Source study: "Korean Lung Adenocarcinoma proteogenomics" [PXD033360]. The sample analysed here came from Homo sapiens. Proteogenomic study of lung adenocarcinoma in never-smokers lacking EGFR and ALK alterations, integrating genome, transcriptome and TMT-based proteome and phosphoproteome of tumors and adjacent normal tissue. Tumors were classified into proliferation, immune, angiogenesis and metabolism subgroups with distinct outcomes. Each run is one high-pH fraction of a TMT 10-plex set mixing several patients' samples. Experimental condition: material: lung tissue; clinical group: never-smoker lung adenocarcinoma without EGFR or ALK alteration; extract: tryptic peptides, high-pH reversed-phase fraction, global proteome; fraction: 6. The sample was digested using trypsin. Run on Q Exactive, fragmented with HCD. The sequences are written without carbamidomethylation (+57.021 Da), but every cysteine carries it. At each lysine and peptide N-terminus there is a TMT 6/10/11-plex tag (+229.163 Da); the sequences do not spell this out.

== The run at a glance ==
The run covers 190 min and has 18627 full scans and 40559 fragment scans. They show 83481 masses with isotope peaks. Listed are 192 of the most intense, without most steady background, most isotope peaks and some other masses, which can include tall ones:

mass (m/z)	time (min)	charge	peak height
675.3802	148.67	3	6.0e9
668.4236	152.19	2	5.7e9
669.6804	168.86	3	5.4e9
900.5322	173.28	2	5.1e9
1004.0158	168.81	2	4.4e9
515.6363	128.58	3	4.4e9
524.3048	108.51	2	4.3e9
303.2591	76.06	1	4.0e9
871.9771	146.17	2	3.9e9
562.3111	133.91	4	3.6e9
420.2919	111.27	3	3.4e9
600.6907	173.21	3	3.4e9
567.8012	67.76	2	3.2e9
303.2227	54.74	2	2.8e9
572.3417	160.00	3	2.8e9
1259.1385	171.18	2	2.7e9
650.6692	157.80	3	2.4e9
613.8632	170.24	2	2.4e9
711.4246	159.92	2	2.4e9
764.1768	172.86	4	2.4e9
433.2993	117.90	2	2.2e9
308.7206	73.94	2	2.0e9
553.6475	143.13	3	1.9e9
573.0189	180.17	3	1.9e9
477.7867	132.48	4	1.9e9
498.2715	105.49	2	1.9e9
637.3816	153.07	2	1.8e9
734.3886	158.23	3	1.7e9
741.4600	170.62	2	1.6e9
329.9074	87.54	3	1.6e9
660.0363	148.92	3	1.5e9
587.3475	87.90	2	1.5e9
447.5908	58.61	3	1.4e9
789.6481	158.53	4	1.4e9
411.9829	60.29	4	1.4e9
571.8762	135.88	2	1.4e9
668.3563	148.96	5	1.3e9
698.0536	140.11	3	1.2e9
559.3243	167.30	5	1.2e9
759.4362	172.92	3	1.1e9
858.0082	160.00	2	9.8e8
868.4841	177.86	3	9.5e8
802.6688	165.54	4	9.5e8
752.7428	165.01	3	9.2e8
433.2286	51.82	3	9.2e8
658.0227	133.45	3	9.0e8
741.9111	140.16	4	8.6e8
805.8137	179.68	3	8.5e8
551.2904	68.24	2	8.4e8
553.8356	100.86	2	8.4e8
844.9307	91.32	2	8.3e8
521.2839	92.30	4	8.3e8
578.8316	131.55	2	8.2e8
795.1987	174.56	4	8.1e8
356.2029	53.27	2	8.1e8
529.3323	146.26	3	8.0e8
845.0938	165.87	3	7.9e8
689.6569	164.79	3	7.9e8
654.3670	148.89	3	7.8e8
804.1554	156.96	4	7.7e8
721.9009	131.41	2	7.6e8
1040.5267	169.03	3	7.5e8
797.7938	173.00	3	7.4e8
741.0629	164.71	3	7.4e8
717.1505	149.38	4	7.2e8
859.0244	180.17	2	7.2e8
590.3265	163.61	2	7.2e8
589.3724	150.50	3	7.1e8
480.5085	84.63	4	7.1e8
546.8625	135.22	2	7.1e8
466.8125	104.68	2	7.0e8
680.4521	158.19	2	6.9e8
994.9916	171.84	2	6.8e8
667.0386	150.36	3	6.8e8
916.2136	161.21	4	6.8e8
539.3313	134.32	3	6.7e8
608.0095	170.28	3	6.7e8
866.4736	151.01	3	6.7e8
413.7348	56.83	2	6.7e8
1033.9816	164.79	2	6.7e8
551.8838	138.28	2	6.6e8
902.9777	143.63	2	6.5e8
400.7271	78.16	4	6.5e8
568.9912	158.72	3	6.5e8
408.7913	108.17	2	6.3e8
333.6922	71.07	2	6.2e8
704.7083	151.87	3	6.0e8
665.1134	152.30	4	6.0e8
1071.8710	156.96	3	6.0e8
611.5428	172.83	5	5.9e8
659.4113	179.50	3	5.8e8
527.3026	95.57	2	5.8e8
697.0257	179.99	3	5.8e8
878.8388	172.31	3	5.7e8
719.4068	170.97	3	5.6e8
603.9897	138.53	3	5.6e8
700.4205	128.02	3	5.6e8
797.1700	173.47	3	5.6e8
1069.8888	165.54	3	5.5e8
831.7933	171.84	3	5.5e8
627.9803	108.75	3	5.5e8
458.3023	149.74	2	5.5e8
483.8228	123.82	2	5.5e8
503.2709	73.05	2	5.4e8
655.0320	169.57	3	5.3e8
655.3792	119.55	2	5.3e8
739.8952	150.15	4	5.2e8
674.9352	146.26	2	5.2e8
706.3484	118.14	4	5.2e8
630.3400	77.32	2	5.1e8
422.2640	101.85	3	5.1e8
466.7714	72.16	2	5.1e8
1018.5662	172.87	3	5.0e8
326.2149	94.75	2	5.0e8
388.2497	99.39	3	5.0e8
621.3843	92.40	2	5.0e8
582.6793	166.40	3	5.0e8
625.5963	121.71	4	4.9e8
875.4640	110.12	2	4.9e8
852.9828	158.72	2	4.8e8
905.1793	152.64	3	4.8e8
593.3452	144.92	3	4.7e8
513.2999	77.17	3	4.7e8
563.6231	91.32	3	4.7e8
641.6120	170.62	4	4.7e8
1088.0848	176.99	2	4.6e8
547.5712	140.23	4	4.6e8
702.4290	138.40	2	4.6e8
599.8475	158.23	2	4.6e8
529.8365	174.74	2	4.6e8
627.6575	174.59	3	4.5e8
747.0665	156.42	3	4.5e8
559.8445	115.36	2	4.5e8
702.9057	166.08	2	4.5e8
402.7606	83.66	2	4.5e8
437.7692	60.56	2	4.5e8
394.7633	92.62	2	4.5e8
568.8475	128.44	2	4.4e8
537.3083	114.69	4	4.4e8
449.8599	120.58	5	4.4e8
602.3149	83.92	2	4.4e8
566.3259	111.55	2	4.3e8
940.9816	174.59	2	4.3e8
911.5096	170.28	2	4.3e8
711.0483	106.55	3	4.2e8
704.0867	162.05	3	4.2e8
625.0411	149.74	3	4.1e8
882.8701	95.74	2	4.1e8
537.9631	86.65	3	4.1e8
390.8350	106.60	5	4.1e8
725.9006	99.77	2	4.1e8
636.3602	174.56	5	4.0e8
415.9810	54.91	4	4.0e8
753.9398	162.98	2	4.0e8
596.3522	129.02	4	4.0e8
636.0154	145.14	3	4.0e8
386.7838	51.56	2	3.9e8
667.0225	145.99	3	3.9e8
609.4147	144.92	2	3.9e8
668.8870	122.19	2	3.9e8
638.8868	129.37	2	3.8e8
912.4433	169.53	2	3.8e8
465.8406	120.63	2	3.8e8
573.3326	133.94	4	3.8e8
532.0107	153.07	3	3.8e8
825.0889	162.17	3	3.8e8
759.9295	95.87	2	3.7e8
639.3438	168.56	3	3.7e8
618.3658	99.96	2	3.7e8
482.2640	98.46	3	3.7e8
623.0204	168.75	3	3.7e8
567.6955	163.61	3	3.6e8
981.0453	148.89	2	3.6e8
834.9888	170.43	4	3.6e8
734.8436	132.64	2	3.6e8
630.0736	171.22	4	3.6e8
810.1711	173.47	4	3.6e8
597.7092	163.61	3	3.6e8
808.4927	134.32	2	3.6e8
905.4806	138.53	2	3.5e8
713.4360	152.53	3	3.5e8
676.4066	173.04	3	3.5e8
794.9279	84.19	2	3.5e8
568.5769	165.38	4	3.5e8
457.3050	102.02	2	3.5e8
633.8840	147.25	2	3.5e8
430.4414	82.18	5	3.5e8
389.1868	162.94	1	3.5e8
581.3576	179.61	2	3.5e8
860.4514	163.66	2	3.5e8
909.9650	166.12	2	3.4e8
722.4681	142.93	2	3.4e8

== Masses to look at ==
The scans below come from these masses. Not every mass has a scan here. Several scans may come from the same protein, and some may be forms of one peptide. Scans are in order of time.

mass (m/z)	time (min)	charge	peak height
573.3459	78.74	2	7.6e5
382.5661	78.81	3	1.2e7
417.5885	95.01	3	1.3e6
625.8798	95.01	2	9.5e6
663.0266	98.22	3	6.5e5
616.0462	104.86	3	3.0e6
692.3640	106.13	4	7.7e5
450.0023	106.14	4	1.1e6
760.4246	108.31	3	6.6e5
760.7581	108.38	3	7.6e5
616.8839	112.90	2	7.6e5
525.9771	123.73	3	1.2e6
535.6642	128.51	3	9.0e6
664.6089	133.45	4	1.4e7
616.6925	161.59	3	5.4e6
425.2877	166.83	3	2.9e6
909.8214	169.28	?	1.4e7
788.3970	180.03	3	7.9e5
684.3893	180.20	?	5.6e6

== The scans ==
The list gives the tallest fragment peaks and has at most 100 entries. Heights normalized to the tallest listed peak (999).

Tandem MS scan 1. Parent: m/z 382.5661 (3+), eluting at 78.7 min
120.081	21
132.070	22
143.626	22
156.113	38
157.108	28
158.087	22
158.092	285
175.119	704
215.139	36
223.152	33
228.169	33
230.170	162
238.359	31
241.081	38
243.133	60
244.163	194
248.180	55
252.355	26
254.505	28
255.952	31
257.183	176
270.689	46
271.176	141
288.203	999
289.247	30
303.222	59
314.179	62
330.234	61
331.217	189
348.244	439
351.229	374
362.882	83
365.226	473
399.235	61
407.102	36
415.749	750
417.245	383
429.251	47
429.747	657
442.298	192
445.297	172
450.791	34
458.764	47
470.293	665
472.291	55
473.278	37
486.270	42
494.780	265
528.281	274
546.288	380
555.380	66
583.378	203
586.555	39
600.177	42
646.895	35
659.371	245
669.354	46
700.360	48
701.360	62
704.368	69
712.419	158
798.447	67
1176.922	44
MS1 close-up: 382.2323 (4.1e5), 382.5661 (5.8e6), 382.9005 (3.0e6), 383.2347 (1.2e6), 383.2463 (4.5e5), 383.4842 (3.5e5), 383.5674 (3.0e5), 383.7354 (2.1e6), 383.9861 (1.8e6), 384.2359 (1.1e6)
Candidates:
* TRLEEIR, 90%
* TRIEELR, 5%
Leucine and isoleucine cannot be told apart here.
Source protein: Deoxyribose-phosphate aldolase (DERA, Q9Y315) (or a close relative)
Peak labels (top candidate): y(1)-H2O = 157.108, y(1)-NH3 = 158.092, y(1) = 175.119, internal LE-CO = 215.139, whole tag = 230.170, internal LE = 243.133, b(2)^2+ = 244.163, y(2)-NH3 = 271.176, y(2) = 288.203, a(1) = 303.222, b(1) = 331.217, b(4)^2+ = 365.226, y(3)-H2O = 399.235, y(3) = 417.245, b(5)^2+ = 429.747, b(2)-NH3 = 470.293, y(4)-H2O = 528.281, y(4) = 546.288, b(3)-NH3 = 583.378, y(5) = 659.371, b(4)-NH3 = 712.419, y(6)-NH3 = 798.447

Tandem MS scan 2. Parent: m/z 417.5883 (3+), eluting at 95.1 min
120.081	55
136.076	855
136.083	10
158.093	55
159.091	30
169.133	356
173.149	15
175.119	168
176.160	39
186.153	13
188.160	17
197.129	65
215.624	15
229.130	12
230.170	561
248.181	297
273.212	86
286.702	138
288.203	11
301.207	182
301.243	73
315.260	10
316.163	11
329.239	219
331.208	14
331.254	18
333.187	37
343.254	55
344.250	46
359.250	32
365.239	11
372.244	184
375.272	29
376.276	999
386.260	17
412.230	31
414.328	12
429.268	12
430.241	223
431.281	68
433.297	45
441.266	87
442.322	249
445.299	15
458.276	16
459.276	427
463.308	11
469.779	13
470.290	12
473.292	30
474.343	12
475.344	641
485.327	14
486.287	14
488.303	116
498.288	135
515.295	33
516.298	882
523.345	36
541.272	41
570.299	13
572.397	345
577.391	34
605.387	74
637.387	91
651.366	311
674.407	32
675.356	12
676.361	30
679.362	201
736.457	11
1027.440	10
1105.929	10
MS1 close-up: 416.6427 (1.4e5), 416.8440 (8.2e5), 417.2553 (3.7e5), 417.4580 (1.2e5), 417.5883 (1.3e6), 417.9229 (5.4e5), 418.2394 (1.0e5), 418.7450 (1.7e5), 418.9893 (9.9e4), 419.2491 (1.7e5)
Candidates:
* AASGYPVK, 99%
Source protein: Valine--tRNA ligase (VARS1, P26640)
Peak labels: Y immonium = 136.076, internal PV-CO = 169.133, internal PV = 197.129, whole tag = 230.170, a(1) = 273.212, y(3)^2+ = 286.702, b(1) = 301.207, a(2) = 344.250, y(1)-NH3 = 359.250, b(2) = 372.244, y(1) = 376.276, a(3) = 431.281, b(3)-H2O = 441.266, b(3) = 459.276, y(2) = 475.344, a(4) = 488.303, b(4)-H2O = 498.288, b(4) = 516.298, y(3) = 572.397, a(5) = 651.366, b(5) = 679.362

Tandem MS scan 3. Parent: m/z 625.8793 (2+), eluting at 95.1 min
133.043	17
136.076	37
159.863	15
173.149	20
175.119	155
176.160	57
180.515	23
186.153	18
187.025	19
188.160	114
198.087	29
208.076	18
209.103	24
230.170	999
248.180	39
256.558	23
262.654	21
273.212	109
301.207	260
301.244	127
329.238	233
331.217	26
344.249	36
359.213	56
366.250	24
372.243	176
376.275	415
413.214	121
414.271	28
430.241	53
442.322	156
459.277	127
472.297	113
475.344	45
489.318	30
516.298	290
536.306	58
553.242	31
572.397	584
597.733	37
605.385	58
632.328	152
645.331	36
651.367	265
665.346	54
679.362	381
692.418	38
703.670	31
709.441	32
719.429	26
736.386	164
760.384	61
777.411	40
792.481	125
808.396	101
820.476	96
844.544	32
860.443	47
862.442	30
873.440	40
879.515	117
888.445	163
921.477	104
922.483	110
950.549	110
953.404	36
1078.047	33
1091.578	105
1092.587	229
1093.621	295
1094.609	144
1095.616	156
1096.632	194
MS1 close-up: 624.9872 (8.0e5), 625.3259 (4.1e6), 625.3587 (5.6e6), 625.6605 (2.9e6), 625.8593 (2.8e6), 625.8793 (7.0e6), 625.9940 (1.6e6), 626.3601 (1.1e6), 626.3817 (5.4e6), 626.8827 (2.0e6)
Same neutral mass as scan 2, at another charge and at about the same time. The peaks in common include scan 2's b(1), b(2), b(3), b(4), b(5), y(1), y(2) and y(3).
Candidates:
* AASGYPVK, 99%
Source protein: Valine--tRNA ligase (VARS1, P26640)
Peak labels: Y immonium = 136.076, whole tag = 230.170, a(1) = 273.212, b(1) = 301.207, a(2) = 344.249, b(2) = 372.243, y(1) = 376.275, b(3) = 459.277, y(2) = 475.344, b(4) = 516.298, y(3) = 572.397, a(5) = 651.367, b(5) = 679.362, y(5) = 792.481, y(6) = 879.515, y(7) = 950.549
Looks chimeric with: VIYSQPSAR, 2+, precursor 625.36. Ions: y(1) = 175.119, y(4) = 430.241, b(2) = 442.322, b(3) = 605.385, y(6) = 645.331, b(4) = 692.418, y(7) = 808.396, b(5) = 820.476, y(8) = 921.477

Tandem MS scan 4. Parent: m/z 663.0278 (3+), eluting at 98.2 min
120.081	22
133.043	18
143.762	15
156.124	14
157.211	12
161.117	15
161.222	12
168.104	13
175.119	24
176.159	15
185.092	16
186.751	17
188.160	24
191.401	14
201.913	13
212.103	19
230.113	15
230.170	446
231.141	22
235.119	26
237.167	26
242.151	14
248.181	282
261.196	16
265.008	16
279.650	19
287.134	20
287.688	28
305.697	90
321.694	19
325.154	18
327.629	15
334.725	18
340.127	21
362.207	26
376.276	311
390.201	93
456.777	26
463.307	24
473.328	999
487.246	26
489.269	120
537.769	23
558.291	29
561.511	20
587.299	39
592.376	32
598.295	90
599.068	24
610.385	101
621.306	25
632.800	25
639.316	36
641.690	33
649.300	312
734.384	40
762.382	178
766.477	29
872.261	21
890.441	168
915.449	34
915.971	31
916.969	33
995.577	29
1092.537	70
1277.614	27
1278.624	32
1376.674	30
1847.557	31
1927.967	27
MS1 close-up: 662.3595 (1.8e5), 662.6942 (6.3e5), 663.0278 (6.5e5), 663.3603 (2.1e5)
Candidates:
* CVCLQTTQGVHPK selected as M+1, 99%
Source protein: C-X-C motif chemokine 5 (CXCL5, P42830)
Peak labels: C(cam) immonium = 133.043, internal QT-H2O = 212.103, internal QT = 230.113, whole tag = 230.170, internal HP = 235.119, y(2)^2+ = 237.167, internal LQ = 242.151, internal TQG = 287.134, y(3)^2+ = 305.697, a(1) = 362.207, y(1) = 376.276, b(1) = 390.201, y(2) = 473.328, b(2) = 489.269, y(3)-H2O = 592.376, y(3) = 610.385, a(3) = 621.306, b(3) = 649.300, a(4) = 734.384, b(4) = 762.382, y(5) = 766.477, b(5) = 890.441, y(7) = 995.577, b(7) = 1092.537, b(9) = 1277.614, b(9) iso1 = 1278.624, b(10) = 1376.674

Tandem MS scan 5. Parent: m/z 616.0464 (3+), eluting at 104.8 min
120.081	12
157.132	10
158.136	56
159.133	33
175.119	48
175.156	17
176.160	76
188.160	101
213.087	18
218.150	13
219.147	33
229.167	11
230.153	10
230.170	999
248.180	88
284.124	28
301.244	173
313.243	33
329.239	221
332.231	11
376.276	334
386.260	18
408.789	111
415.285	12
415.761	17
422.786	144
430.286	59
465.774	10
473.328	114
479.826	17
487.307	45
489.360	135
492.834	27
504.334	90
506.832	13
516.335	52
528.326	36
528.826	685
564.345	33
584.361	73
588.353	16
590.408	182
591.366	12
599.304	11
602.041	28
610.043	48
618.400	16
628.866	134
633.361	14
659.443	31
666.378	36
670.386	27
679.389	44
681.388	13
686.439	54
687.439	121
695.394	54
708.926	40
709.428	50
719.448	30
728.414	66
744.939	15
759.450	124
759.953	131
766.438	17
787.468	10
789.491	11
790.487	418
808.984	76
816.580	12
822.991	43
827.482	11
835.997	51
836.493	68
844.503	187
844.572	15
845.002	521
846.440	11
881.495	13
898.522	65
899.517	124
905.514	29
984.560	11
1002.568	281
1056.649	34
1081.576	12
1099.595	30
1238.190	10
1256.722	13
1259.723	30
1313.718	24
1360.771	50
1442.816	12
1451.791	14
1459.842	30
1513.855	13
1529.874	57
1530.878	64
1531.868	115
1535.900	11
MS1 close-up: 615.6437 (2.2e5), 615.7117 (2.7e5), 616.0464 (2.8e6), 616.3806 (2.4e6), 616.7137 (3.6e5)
Candidates:
* VTGKPDAETLK, 99%
Source protein: Interstitial collagenase (MMP1, P03956)
Peak labels: internal PD = 213.087, whole tag = 230.170, internal PDA = 284.124, a(1) = 301.244, b(1) = 329.239, y(1) = 376.276, internal GK = 415.285, b(4)^2+ = 422.786, b(2) = 430.286, b(3) = 487.307, y(2) = 489.360, internal TGK = 516.335, b(6)^2+ = 528.826, b(7)^2+ = 564.345, y(3) = 590.408, parent-H2O^3+ = 610.043, b(8)^2+ = 628.866, b(9)-H2O^2+ = 670.386, b(9)^2+ = 679.389, y(9)^2+ = 708.926, y(9)^2+ iso1 = 709.428, y(4) = 719.448, y(10)^2+ = 759.450, y(10)^2+ iso1 = 759.953, y(5) = 790.487, b(4) = 844.572, y(6) = 905.514, y(7)-H2O = 984.560, y(7) = 1002.568, b(6) = 1056.649, b(8) = 1256.722

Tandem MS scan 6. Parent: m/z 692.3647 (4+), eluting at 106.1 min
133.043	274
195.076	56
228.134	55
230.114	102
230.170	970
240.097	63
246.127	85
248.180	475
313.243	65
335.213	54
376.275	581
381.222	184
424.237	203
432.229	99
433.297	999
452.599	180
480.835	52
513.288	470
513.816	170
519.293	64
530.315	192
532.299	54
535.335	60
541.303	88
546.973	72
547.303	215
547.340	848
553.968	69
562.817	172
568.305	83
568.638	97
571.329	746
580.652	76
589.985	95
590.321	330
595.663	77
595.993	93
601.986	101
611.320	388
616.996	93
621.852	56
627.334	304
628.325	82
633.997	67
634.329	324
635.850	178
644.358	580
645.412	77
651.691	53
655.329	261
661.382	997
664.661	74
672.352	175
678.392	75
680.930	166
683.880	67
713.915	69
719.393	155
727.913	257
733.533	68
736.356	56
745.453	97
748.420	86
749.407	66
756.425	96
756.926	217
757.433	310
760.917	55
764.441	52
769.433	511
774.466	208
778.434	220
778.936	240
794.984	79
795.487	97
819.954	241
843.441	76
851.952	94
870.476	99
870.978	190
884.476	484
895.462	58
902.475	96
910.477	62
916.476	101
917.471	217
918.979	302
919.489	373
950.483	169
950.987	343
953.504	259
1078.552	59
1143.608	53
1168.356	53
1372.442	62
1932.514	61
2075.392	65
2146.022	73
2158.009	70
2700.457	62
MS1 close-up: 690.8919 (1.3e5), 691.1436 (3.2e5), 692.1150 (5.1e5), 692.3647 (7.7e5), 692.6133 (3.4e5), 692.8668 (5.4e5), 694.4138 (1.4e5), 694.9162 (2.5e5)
Candidates:
* IIREREDEIATM[+15.9949]ECINNGK selected as M+1, 99%
Source protein: 4-trimethylaminobutyraldehyde dehydrogenase (ALDH9A1, P49189)
Peak labels: C(cam) immonium = 133.043, internal IN = 228.134, whole tag = 230.170, y(1) = 376.275, b(7)^3+ = 381.222, b(8)^3+ = 424.237, y(2) = 433.297, b(6)^2+ = 513.816, b(11)^3+ = 519.293, y(3)-NH3 = 530.315, y(3) = 547.340, b(7)-NH3^2+ = 562.817, b(12)^3+ = 568.305, b(12)^3+ iso1 = 568.638, b(7)^2+ = 571.329, b(13)^3+ = 611.320, b(8)-NH3^2+ = 627.334, b(8)^2+ = 635.850, y(4)-NH3 = 644.358, y(4) = 661.382, b(14)^3+ = 664.661, b(9)-NH3^2+ = 683.880, b(10)-NH3^2+ = 719.393, b(10)^2+ = 727.913, y(5)-NH3 = 757.433, b(11)-H2O^2+ = 769.433, y(5) = 774.466, b(11)^2+ = 778.434, b(11)^2+ iso1 = 778.936, b(12)-NH3^2+ = 843.441, b(12)^2+ = 851.952, b(13)^2+ = 916.476, y(6)-NH3 = 917.471

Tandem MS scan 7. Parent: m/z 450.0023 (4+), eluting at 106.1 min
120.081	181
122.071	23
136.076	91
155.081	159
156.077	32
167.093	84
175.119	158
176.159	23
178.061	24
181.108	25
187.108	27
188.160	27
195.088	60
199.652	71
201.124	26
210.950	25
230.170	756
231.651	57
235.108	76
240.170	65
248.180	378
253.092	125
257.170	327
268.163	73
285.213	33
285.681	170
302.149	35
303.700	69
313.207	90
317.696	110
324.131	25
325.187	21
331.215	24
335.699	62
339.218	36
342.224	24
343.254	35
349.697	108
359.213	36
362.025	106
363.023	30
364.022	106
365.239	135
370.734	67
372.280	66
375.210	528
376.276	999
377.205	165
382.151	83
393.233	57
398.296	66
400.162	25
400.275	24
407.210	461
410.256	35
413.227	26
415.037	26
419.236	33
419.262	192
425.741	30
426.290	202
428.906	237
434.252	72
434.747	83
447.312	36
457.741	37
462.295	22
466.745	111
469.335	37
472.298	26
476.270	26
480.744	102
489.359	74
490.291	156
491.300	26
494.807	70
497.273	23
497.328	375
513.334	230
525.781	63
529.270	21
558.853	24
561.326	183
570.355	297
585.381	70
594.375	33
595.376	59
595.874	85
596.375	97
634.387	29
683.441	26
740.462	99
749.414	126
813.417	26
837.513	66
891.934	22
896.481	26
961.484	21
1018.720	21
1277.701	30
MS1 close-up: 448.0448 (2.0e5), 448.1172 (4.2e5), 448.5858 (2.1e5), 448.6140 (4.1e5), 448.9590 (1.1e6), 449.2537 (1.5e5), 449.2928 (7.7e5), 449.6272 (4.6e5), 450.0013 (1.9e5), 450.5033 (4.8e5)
Candidates:
* M[+15.9949]IAHDFPGIGHK, 99%
Source protein: Interstitial collagenase (MMP1, P03956)
Peak labels: F immonium = 120.081, whole tag = 230.170, y(2)^2+ = 257.170, internal PGI = 268.163, y(3)^2+ = 285.681, internal FPG = 302.149, internal AHD = 324.131, internal PGIG = 325.187, y(4)^2+ = 342.224, b(4)^2+ = 349.697, y(5)^2+ = 370.734, y(1) = 376.276, b(1) = 377.205, internal HDF = 400.162, b(5)^2+ = 407.210, y(6)^2+ = 419.262, b(2)-CH4SO = 426.290, a(2) = 462.295, b(6)^2+ = 480.744, b(2) = 490.291, b(3)-CH4SO = 497.328, y(2) = 513.334, b(7)^2+ = 529.270, b(3) = 561.326, y(3) = 570.355, b(4)-CH4SO = 634.387, y(4) = 683.441, y(5) = 740.462, b(5)-CH4SO = 749.414, b(5) = 813.417, y(6) = 837.513, b(6)-CH4SO = 896.481

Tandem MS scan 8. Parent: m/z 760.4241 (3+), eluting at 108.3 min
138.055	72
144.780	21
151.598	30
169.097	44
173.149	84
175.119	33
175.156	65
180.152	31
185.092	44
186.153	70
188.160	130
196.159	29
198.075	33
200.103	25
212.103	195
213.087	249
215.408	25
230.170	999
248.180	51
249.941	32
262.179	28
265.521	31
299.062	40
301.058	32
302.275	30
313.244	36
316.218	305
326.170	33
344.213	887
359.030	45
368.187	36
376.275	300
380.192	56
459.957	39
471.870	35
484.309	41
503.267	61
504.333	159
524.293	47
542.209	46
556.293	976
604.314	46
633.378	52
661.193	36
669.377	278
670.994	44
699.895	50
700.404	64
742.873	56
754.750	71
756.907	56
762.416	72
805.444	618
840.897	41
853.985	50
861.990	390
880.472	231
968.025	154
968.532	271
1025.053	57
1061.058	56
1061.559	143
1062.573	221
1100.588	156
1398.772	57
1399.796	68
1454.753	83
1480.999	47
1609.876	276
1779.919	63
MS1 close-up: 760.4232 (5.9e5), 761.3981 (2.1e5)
Candidates:
* NPDIPNPALAQREEQK selected as M+1, 99%
Source protein: SWI/SNF-related matrix-associated actin-dependent regulator of chromatin subfamily A member 1 (SMARCA1, P28370)
Peak labels: internal PA = 169.097, internal PD-CO = 185.092, internal AQ = 200.103, internal PN = 212.103, internal PD = 213.087, whole tag = 230.170, a(1) = 316.218, internal PDI = 326.170, b(1) = 344.213, y(1) = 376.275, internal PNPA = 380.192, y(2) = 504.333, b(3) = 556.293, y(3) = 633.378, b(4) = 669.377, y(10)^2+ = 699.895, y(11)^2+ = 756.907, y(4) = 762.416, y(12)^2+ = 805.444, y(13)^2+ = 861.990, b(6) = 880.472, y(15)^2+ = 968.025, y(15)^2+ iso1 = 968.532, y(7)-NH3 = 1100.588, y(10) = 1398.772, y(12) = 1609.876

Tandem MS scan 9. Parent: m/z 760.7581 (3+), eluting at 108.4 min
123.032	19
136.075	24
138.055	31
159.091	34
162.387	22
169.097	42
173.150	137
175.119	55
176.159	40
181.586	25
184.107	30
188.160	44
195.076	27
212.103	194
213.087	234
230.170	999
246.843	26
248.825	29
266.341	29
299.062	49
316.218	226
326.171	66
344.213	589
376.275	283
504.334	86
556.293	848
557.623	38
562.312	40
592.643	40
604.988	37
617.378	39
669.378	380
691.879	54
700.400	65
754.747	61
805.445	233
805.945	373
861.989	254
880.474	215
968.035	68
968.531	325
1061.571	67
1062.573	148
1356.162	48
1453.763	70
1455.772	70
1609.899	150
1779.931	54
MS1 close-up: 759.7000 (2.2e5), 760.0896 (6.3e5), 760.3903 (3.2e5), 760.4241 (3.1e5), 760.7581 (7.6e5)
Candidates:
* NPDIPNPALAQREEQK selected as M+2, 90%
Source protein: SWI/SNF-related matrix-associated actin-dependent regulator of chromatin subfamily A member 1 (SMARCA1, P28370)
Peak labels: internal PA = 169.097, internal PN-CO = 184.107, internal PN = 212.103, internal PD = 213.087, whole tag = 230.170, a(1) = 316.218, internal PDI = 326.171, b(1) = 344.213, y(1) = 376.275, y(2) = 504.334, b(3) = 556.293, b(4) = 669.378, y(12)^2+ = 805.445, y(12)^2+ iso1 = 805.945, y(13)^2+ = 861.989, b(6) = 880.474, y(15)^2+ = 968.035, y(15)^2+ iso1 = 968.531, y(12) = 1609.899

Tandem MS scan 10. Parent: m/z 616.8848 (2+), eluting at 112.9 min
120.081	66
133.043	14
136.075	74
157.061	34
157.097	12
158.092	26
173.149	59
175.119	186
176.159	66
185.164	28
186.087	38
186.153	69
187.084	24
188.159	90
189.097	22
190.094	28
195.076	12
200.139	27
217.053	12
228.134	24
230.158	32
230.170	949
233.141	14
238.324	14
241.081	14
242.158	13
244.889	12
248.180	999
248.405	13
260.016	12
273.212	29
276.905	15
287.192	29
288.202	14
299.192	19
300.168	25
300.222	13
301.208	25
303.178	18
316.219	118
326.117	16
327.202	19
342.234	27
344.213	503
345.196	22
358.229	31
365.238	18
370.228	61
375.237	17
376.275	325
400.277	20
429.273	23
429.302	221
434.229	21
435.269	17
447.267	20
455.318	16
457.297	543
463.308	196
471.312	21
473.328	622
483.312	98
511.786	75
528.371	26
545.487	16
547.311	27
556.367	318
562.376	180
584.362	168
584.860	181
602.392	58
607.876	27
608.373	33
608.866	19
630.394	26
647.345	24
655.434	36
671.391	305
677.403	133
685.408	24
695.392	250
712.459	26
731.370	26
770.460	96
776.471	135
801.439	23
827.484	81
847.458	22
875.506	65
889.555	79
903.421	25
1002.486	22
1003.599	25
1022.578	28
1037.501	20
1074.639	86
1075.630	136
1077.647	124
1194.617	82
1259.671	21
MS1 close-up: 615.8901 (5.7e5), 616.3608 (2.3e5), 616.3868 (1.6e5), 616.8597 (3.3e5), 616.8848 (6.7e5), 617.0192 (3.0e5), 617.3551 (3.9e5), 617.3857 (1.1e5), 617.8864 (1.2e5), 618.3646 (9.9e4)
Candidates:
* NIVDVSK, 99%
Source protein: Magnesium-dependent phosphatase 1 (MDP1, Q86V88)
Peak labels: whole tag = 230.170, a(1) = 316.219, b(1) = 344.213, y(1) = 376.275, a(2) = 429.302, b(2) = 457.297, y(2) = 463.308, a(3) = 528.371, b(3) = 556.367, y(3) = 562.376, parent-H2O^2+ = 607.876, parent-NH3^2+ = 608.373, b(4) = 671.391, y(4) = 677.403, b(5) = 770.460, y(5) = 776.471, y(6) = 889.555

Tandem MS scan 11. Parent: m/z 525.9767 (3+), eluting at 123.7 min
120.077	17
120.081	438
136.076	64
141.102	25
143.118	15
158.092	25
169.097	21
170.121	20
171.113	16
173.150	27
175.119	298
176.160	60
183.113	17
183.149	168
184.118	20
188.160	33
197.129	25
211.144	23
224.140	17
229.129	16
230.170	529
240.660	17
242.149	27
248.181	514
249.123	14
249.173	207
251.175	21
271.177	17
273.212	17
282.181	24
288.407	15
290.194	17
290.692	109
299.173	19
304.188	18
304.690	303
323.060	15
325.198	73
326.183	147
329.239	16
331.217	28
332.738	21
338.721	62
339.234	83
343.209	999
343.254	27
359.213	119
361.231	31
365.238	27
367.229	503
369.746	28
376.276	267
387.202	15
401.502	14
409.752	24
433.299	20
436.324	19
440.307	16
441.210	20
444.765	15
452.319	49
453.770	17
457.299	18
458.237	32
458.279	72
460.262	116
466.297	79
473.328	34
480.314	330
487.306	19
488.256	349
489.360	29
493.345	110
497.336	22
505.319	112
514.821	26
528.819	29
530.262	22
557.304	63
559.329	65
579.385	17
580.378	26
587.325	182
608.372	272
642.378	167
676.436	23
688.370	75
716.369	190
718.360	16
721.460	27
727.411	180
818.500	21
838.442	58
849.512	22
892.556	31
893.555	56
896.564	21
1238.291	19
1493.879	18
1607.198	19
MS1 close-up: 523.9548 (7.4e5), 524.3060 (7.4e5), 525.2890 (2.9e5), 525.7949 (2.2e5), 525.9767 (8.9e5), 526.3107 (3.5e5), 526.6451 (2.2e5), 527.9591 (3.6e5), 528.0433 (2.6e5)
Candidates:
* HLQLQGLVDPAR, 99%
Source protein: Valine--tRNA ligase (VARS1, P26640)
Peak labels: internal PA-CO = 141.102, internal GL-CO = 143.118, y(1)-NH3 = 158.092, internal PA = 169.097, internal GL = 171.113, y(1) = 175.119, b(1)^2+ = 184.118, y(2)-NH3 = 229.129, whole tag = 230.170, b(2)^2+ = 240.660, internal LQ = 242.149, internal LQG = 299.173, b(3)^2+ = 304.690, y(3)-H2O = 325.198, y(3)-NH3 = 326.183, a(1) = 339.234, y(3) = 343.209, b(4)^2+ = 361.231, b(1) = 367.229, y(4)-NH3 = 441.210, b(6)-H2O^2+ = 444.765, a(2) = 452.319, b(6)^2+ = 453.770, y(4) = 458.237, b(2) = 480.314, y(5) = 557.304, a(3) = 580.378, b(3) = 608.372, b(4) = 721.460, y(7) = 727.411, y(8)-NH3 = 838.442, b(5) = 849.512

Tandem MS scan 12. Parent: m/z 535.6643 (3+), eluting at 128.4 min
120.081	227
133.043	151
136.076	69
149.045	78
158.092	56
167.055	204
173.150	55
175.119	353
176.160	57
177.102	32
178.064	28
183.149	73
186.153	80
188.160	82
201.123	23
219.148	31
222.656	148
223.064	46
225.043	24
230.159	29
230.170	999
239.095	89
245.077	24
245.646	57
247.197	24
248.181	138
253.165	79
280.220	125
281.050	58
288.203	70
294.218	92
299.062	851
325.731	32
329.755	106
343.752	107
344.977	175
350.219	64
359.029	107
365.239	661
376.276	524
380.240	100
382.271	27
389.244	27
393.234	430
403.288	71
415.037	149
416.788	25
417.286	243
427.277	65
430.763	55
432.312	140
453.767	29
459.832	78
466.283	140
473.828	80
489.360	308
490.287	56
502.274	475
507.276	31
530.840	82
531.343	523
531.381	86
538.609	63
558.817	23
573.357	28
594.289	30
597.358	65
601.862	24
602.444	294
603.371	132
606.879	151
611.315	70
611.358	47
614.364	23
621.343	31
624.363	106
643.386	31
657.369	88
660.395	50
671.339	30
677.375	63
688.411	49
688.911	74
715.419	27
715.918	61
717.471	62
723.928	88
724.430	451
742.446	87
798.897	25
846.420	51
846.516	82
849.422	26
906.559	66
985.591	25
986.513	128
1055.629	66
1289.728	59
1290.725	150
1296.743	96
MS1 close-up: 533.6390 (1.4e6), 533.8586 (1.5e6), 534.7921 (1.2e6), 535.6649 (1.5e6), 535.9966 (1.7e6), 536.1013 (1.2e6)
Candidates:
* YPIREDLLK, 99%
Source protein: Deoxyribose-phosphate aldolase (DERA, Q9Y315)
Peak labels: Y immonium = 136.076, whole tag = 230.170, a(1) = 365.239, y(1) = 376.276, b(4)^2+ = 380.240, b(1) = 393.234, y(2) = 489.360, b(2) = 490.287, b(6)^2+ = 502.274, b(7)^2+ = 558.817, y(3) = 602.444, b(3) = 603.371, y(8)^2+ = 606.879, internal PIRED = 611.315, y(4) = 717.471, b(4)-NH3 = 742.446, y(5) = 846.516, y(6)-NH3 = 985.591, b(6)-NH3 = 986.513

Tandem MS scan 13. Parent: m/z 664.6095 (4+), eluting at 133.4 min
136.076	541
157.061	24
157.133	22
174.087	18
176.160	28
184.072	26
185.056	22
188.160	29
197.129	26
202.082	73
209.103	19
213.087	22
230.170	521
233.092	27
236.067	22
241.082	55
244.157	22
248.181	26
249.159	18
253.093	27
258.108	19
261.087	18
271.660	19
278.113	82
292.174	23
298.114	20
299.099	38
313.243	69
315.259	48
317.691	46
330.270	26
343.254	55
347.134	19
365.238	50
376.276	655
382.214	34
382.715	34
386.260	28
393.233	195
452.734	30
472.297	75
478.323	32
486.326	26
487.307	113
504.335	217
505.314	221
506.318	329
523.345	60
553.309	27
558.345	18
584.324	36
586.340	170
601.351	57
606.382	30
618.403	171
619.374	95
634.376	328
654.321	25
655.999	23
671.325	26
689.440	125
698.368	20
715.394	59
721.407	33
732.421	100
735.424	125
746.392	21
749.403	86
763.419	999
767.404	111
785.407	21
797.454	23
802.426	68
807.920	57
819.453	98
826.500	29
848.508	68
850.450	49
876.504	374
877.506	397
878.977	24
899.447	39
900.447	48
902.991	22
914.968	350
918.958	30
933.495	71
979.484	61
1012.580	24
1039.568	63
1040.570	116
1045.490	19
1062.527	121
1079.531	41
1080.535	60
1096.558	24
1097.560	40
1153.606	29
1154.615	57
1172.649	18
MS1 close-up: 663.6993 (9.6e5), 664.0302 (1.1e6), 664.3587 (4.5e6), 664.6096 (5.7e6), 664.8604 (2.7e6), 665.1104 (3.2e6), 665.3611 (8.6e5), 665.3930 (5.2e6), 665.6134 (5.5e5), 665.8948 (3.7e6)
Candidates:
* IENYTPDLPRADVDHAIEK selected as M+1, 99%
Source protein: Interstitial collagenase (MMP1, P03956)
Peak labels: Y immonium = 136.076, whole tag = 230.170, y(2)-H2O^2+ = 244.157, a(1) = 315.259, b(1) = 343.254, y(1) = 376.276, b(2) = 472.297, y(2)-H2O = 487.307, y(2) = 505.314, y(2) iso1 = 506.318, a(3) = 558.345, b(3) = 586.340, y(3) = 618.403, internal PRADVD = 654.321, b(15)^3+ = 655.999, y(4) = 689.440, a(4) = 721.407, b(4) = 749.403, b(12)^2+ = 807.920, y(5) = 826.500, b(5) = 850.450, y(14)^2+ = 902.991, b(14)^2+ = 914.968, b(7) = 1062.527

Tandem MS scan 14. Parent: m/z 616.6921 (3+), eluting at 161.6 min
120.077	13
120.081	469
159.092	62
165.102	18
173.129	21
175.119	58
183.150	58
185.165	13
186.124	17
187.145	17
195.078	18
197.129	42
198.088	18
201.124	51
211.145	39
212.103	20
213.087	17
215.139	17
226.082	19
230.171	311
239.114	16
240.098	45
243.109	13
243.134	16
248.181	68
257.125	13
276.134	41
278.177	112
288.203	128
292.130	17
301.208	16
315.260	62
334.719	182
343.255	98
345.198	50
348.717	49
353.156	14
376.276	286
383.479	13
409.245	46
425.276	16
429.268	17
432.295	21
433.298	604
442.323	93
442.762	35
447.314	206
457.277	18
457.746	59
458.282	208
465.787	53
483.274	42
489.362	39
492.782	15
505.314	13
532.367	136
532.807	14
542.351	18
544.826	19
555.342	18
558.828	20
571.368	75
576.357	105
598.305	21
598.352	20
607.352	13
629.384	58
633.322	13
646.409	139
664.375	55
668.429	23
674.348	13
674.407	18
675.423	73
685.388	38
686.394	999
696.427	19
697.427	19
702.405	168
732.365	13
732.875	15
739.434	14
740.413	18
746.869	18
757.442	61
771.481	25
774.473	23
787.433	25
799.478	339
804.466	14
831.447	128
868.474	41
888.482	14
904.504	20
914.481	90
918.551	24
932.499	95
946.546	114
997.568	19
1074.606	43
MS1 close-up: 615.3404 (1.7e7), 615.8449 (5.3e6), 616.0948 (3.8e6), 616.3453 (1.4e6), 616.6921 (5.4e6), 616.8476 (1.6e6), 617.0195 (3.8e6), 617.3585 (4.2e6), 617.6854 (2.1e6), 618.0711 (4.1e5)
Candidates:
* LVEDIFQQNVGK, 99%
Source protein: Histone lysine demethylase PHF8 (PHF8, Q9UPP1)
Peak labels: F immonium = 120.081, whole tag = 230.171, internal QN = 243.109, internal QQ = 257.125, internal FQ = 276.134, a(1) = 315.260, b(1) = 343.255, y(1) = 376.276, y(2) = 433.298, b(2) = 442.323, y(3) = 532.367, b(3) = 571.368, y(4)-NH3 = 629.384, y(4) = 646.409, b(4) = 686.394, y(5)-NH3 = 757.442, a(5) = 771.481, y(5) = 774.473, b(5) = 799.478, a(6) = 918.551, b(6) = 946.546, b(7) = 1074.606
Looks chimeric with: DLPFETLEVEAK, 3+, precursor 617.02. Ions: y(2) = 447.314, b(2) = 458.282, y(3) = 576.357, y(4) = 675.423, b(4) = 702.405, y(5) = 804.466, b(5) = 831.447, b(6) = 932.499

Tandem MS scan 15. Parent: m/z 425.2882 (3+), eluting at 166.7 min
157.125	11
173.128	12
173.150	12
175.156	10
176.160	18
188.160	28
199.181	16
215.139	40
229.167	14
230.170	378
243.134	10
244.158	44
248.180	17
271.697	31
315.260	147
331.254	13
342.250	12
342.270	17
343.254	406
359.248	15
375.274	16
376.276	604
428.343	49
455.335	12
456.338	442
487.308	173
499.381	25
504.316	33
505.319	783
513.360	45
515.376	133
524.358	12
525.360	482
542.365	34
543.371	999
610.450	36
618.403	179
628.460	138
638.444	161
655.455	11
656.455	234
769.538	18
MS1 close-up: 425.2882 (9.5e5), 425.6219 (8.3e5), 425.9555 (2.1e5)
Candidates:
* LISLIEK, 60%
* LLSLLEK, 35%
Leucine and isoleucine cannot be told apart here.
Source protein: SWI/SNF-related matrix-associated actin-dependent regulator of chromatin subfamily A member 1 (SMARCA1, P28370) (or a close relative)
Peak labels (top candidate): internal IE-CO = 215.139, whole tag = 230.170, internal IE = 243.134, y(2)-H2O^2+ = 244.158, a(1) = 315.260, b(1) = 343.254, y(1)-NH3 = 359.248, y(1) = 376.276, a(2) = 428.343, b(2) = 456.338, y(2)-H2O = 487.308, y(2) = 505.319, a(3) = 515.376, b(3)-H2O = 525.360, b(3) = 543.371, y(3) = 618.403, a(4) = 628.460, b(4)-H2O = 638.444, b(4) = 656.455, b(5) = 769.538

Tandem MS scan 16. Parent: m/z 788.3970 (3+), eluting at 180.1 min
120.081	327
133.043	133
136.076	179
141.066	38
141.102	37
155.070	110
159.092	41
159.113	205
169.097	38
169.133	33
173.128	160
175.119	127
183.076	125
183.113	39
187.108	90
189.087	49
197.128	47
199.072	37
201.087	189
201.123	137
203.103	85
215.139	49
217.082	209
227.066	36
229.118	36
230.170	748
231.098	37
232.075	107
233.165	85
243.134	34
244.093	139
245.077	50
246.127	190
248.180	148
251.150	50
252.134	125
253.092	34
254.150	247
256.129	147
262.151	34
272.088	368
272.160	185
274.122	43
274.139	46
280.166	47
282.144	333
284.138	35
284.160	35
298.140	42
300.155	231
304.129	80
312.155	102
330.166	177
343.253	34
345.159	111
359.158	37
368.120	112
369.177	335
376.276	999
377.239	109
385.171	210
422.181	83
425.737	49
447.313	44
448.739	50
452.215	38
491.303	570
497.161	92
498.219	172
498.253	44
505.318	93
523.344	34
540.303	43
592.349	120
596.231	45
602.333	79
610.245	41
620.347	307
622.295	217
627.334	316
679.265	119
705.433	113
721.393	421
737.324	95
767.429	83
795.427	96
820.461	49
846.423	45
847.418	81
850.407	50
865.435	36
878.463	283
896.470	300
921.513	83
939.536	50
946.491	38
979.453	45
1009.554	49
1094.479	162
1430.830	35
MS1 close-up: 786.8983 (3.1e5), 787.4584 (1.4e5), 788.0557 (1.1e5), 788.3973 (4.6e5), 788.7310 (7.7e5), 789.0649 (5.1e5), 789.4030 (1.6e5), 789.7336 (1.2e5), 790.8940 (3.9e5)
Candidates:
* FYSPATIFIDEIDSICSR, 99%
Source protein: Katanin p60 ATPase-containing subunit A1 (KATNA1, O75449)
Peak labels: F immonium = 120.081, C(cam) immonium = 133.043, Y immonium = 136.076, y(1) = 175.119, whole tag = 230.170, y(2) = 262.151, b(1) = 377.239, y(3) = 422.181, b(2) = 540.303, y(5) = 622.295, b(3) = 627.334, y(6) = 737.324, a(5) = 767.429, b(5) = 795.427, y(7) = 850.407, b(6)-H2O = 878.463, b(6) = 896.470, y(8) = 979.453, b(7) = 1009.554, y(9) = 1094.479

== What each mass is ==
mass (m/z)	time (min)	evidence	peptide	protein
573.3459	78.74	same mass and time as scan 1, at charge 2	TRLEEIR	DERA (or a close relative)
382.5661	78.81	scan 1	TRLEEIR	DERA (or a close relative)
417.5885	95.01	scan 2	AASGYPVK	VARS1
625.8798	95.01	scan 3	AASGYPVK	VARS1
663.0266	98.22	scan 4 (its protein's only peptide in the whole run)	CVCLQTTQGVHPK selected as M+1	CXCL5 (rests on one peptide)
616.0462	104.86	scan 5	VTGKPDAETLK	MMP1
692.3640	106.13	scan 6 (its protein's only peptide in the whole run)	IIREREDEIATM[+15.9949]ECINNGK selected as M+1	ALDH9A1 (rests on one peptide)
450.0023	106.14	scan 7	M[+15.9949]IAHDFPGIGHK	MMP1
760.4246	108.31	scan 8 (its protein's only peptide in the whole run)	NPDIPNPALAQREEQK selected as M+1	SMARCA1 (rests on one peptide)
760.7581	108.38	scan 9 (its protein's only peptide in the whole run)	NPDIPNPALAQREEQK selected as M+2	SMARCA1 (rests on one peptide)
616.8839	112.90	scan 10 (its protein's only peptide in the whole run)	NIVDVSK	MDP1 (rests on one peptide)
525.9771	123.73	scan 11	HLQLQGLVDPAR	VARS1
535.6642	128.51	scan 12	YPIREDLLK	DERA
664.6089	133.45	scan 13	IENYTPDLPRADVDHAIEK selected as M+1	MMP1
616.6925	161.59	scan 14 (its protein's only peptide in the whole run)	LVEDIFQQNVGK	PHF8 (rests on one peptide)
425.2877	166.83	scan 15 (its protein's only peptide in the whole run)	LISLIEK (I or L uncertain)	SMARCA1 (or a close relative) (rests on one peptide)
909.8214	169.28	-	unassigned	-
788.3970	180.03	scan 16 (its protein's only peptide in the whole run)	FYSPATIFIDEIDSICSR	KATNA1 (rests on one peptide)
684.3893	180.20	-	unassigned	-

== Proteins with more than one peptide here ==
- Scans 1 and 12: 2 peptides of Deoxyribose-phosphate aldolase (DERA, Q9Y315). These scans cover residues 77-85 and 138-144 of its 318 residues. 1 of the peptides could also come from a close relative.
- Scans 2, 3 and 11: 2 peptides of Valine--tRNA ligase (VARS1, P26640). These scans cover residues 1188-1199 and 1223-1230 of its 1264 residues.
- Scans 5, 7 and 13: 3 peptides of Interstitial collagenase (MMP1, P03956). These scans cover residues 75-85, 118-136 and 414-425 of its 469 residues.
- Scans 8, 9 and 15: 2 peptides of SWI/SNF-related matrix-associated actin-dependent regulator of chromatin subfamily A member 1 (SMARCA1, P28370). These scans cover residues 806-821 and 1007-1013 of its 1042 residues. 1 of the peptides could also come from a close relative.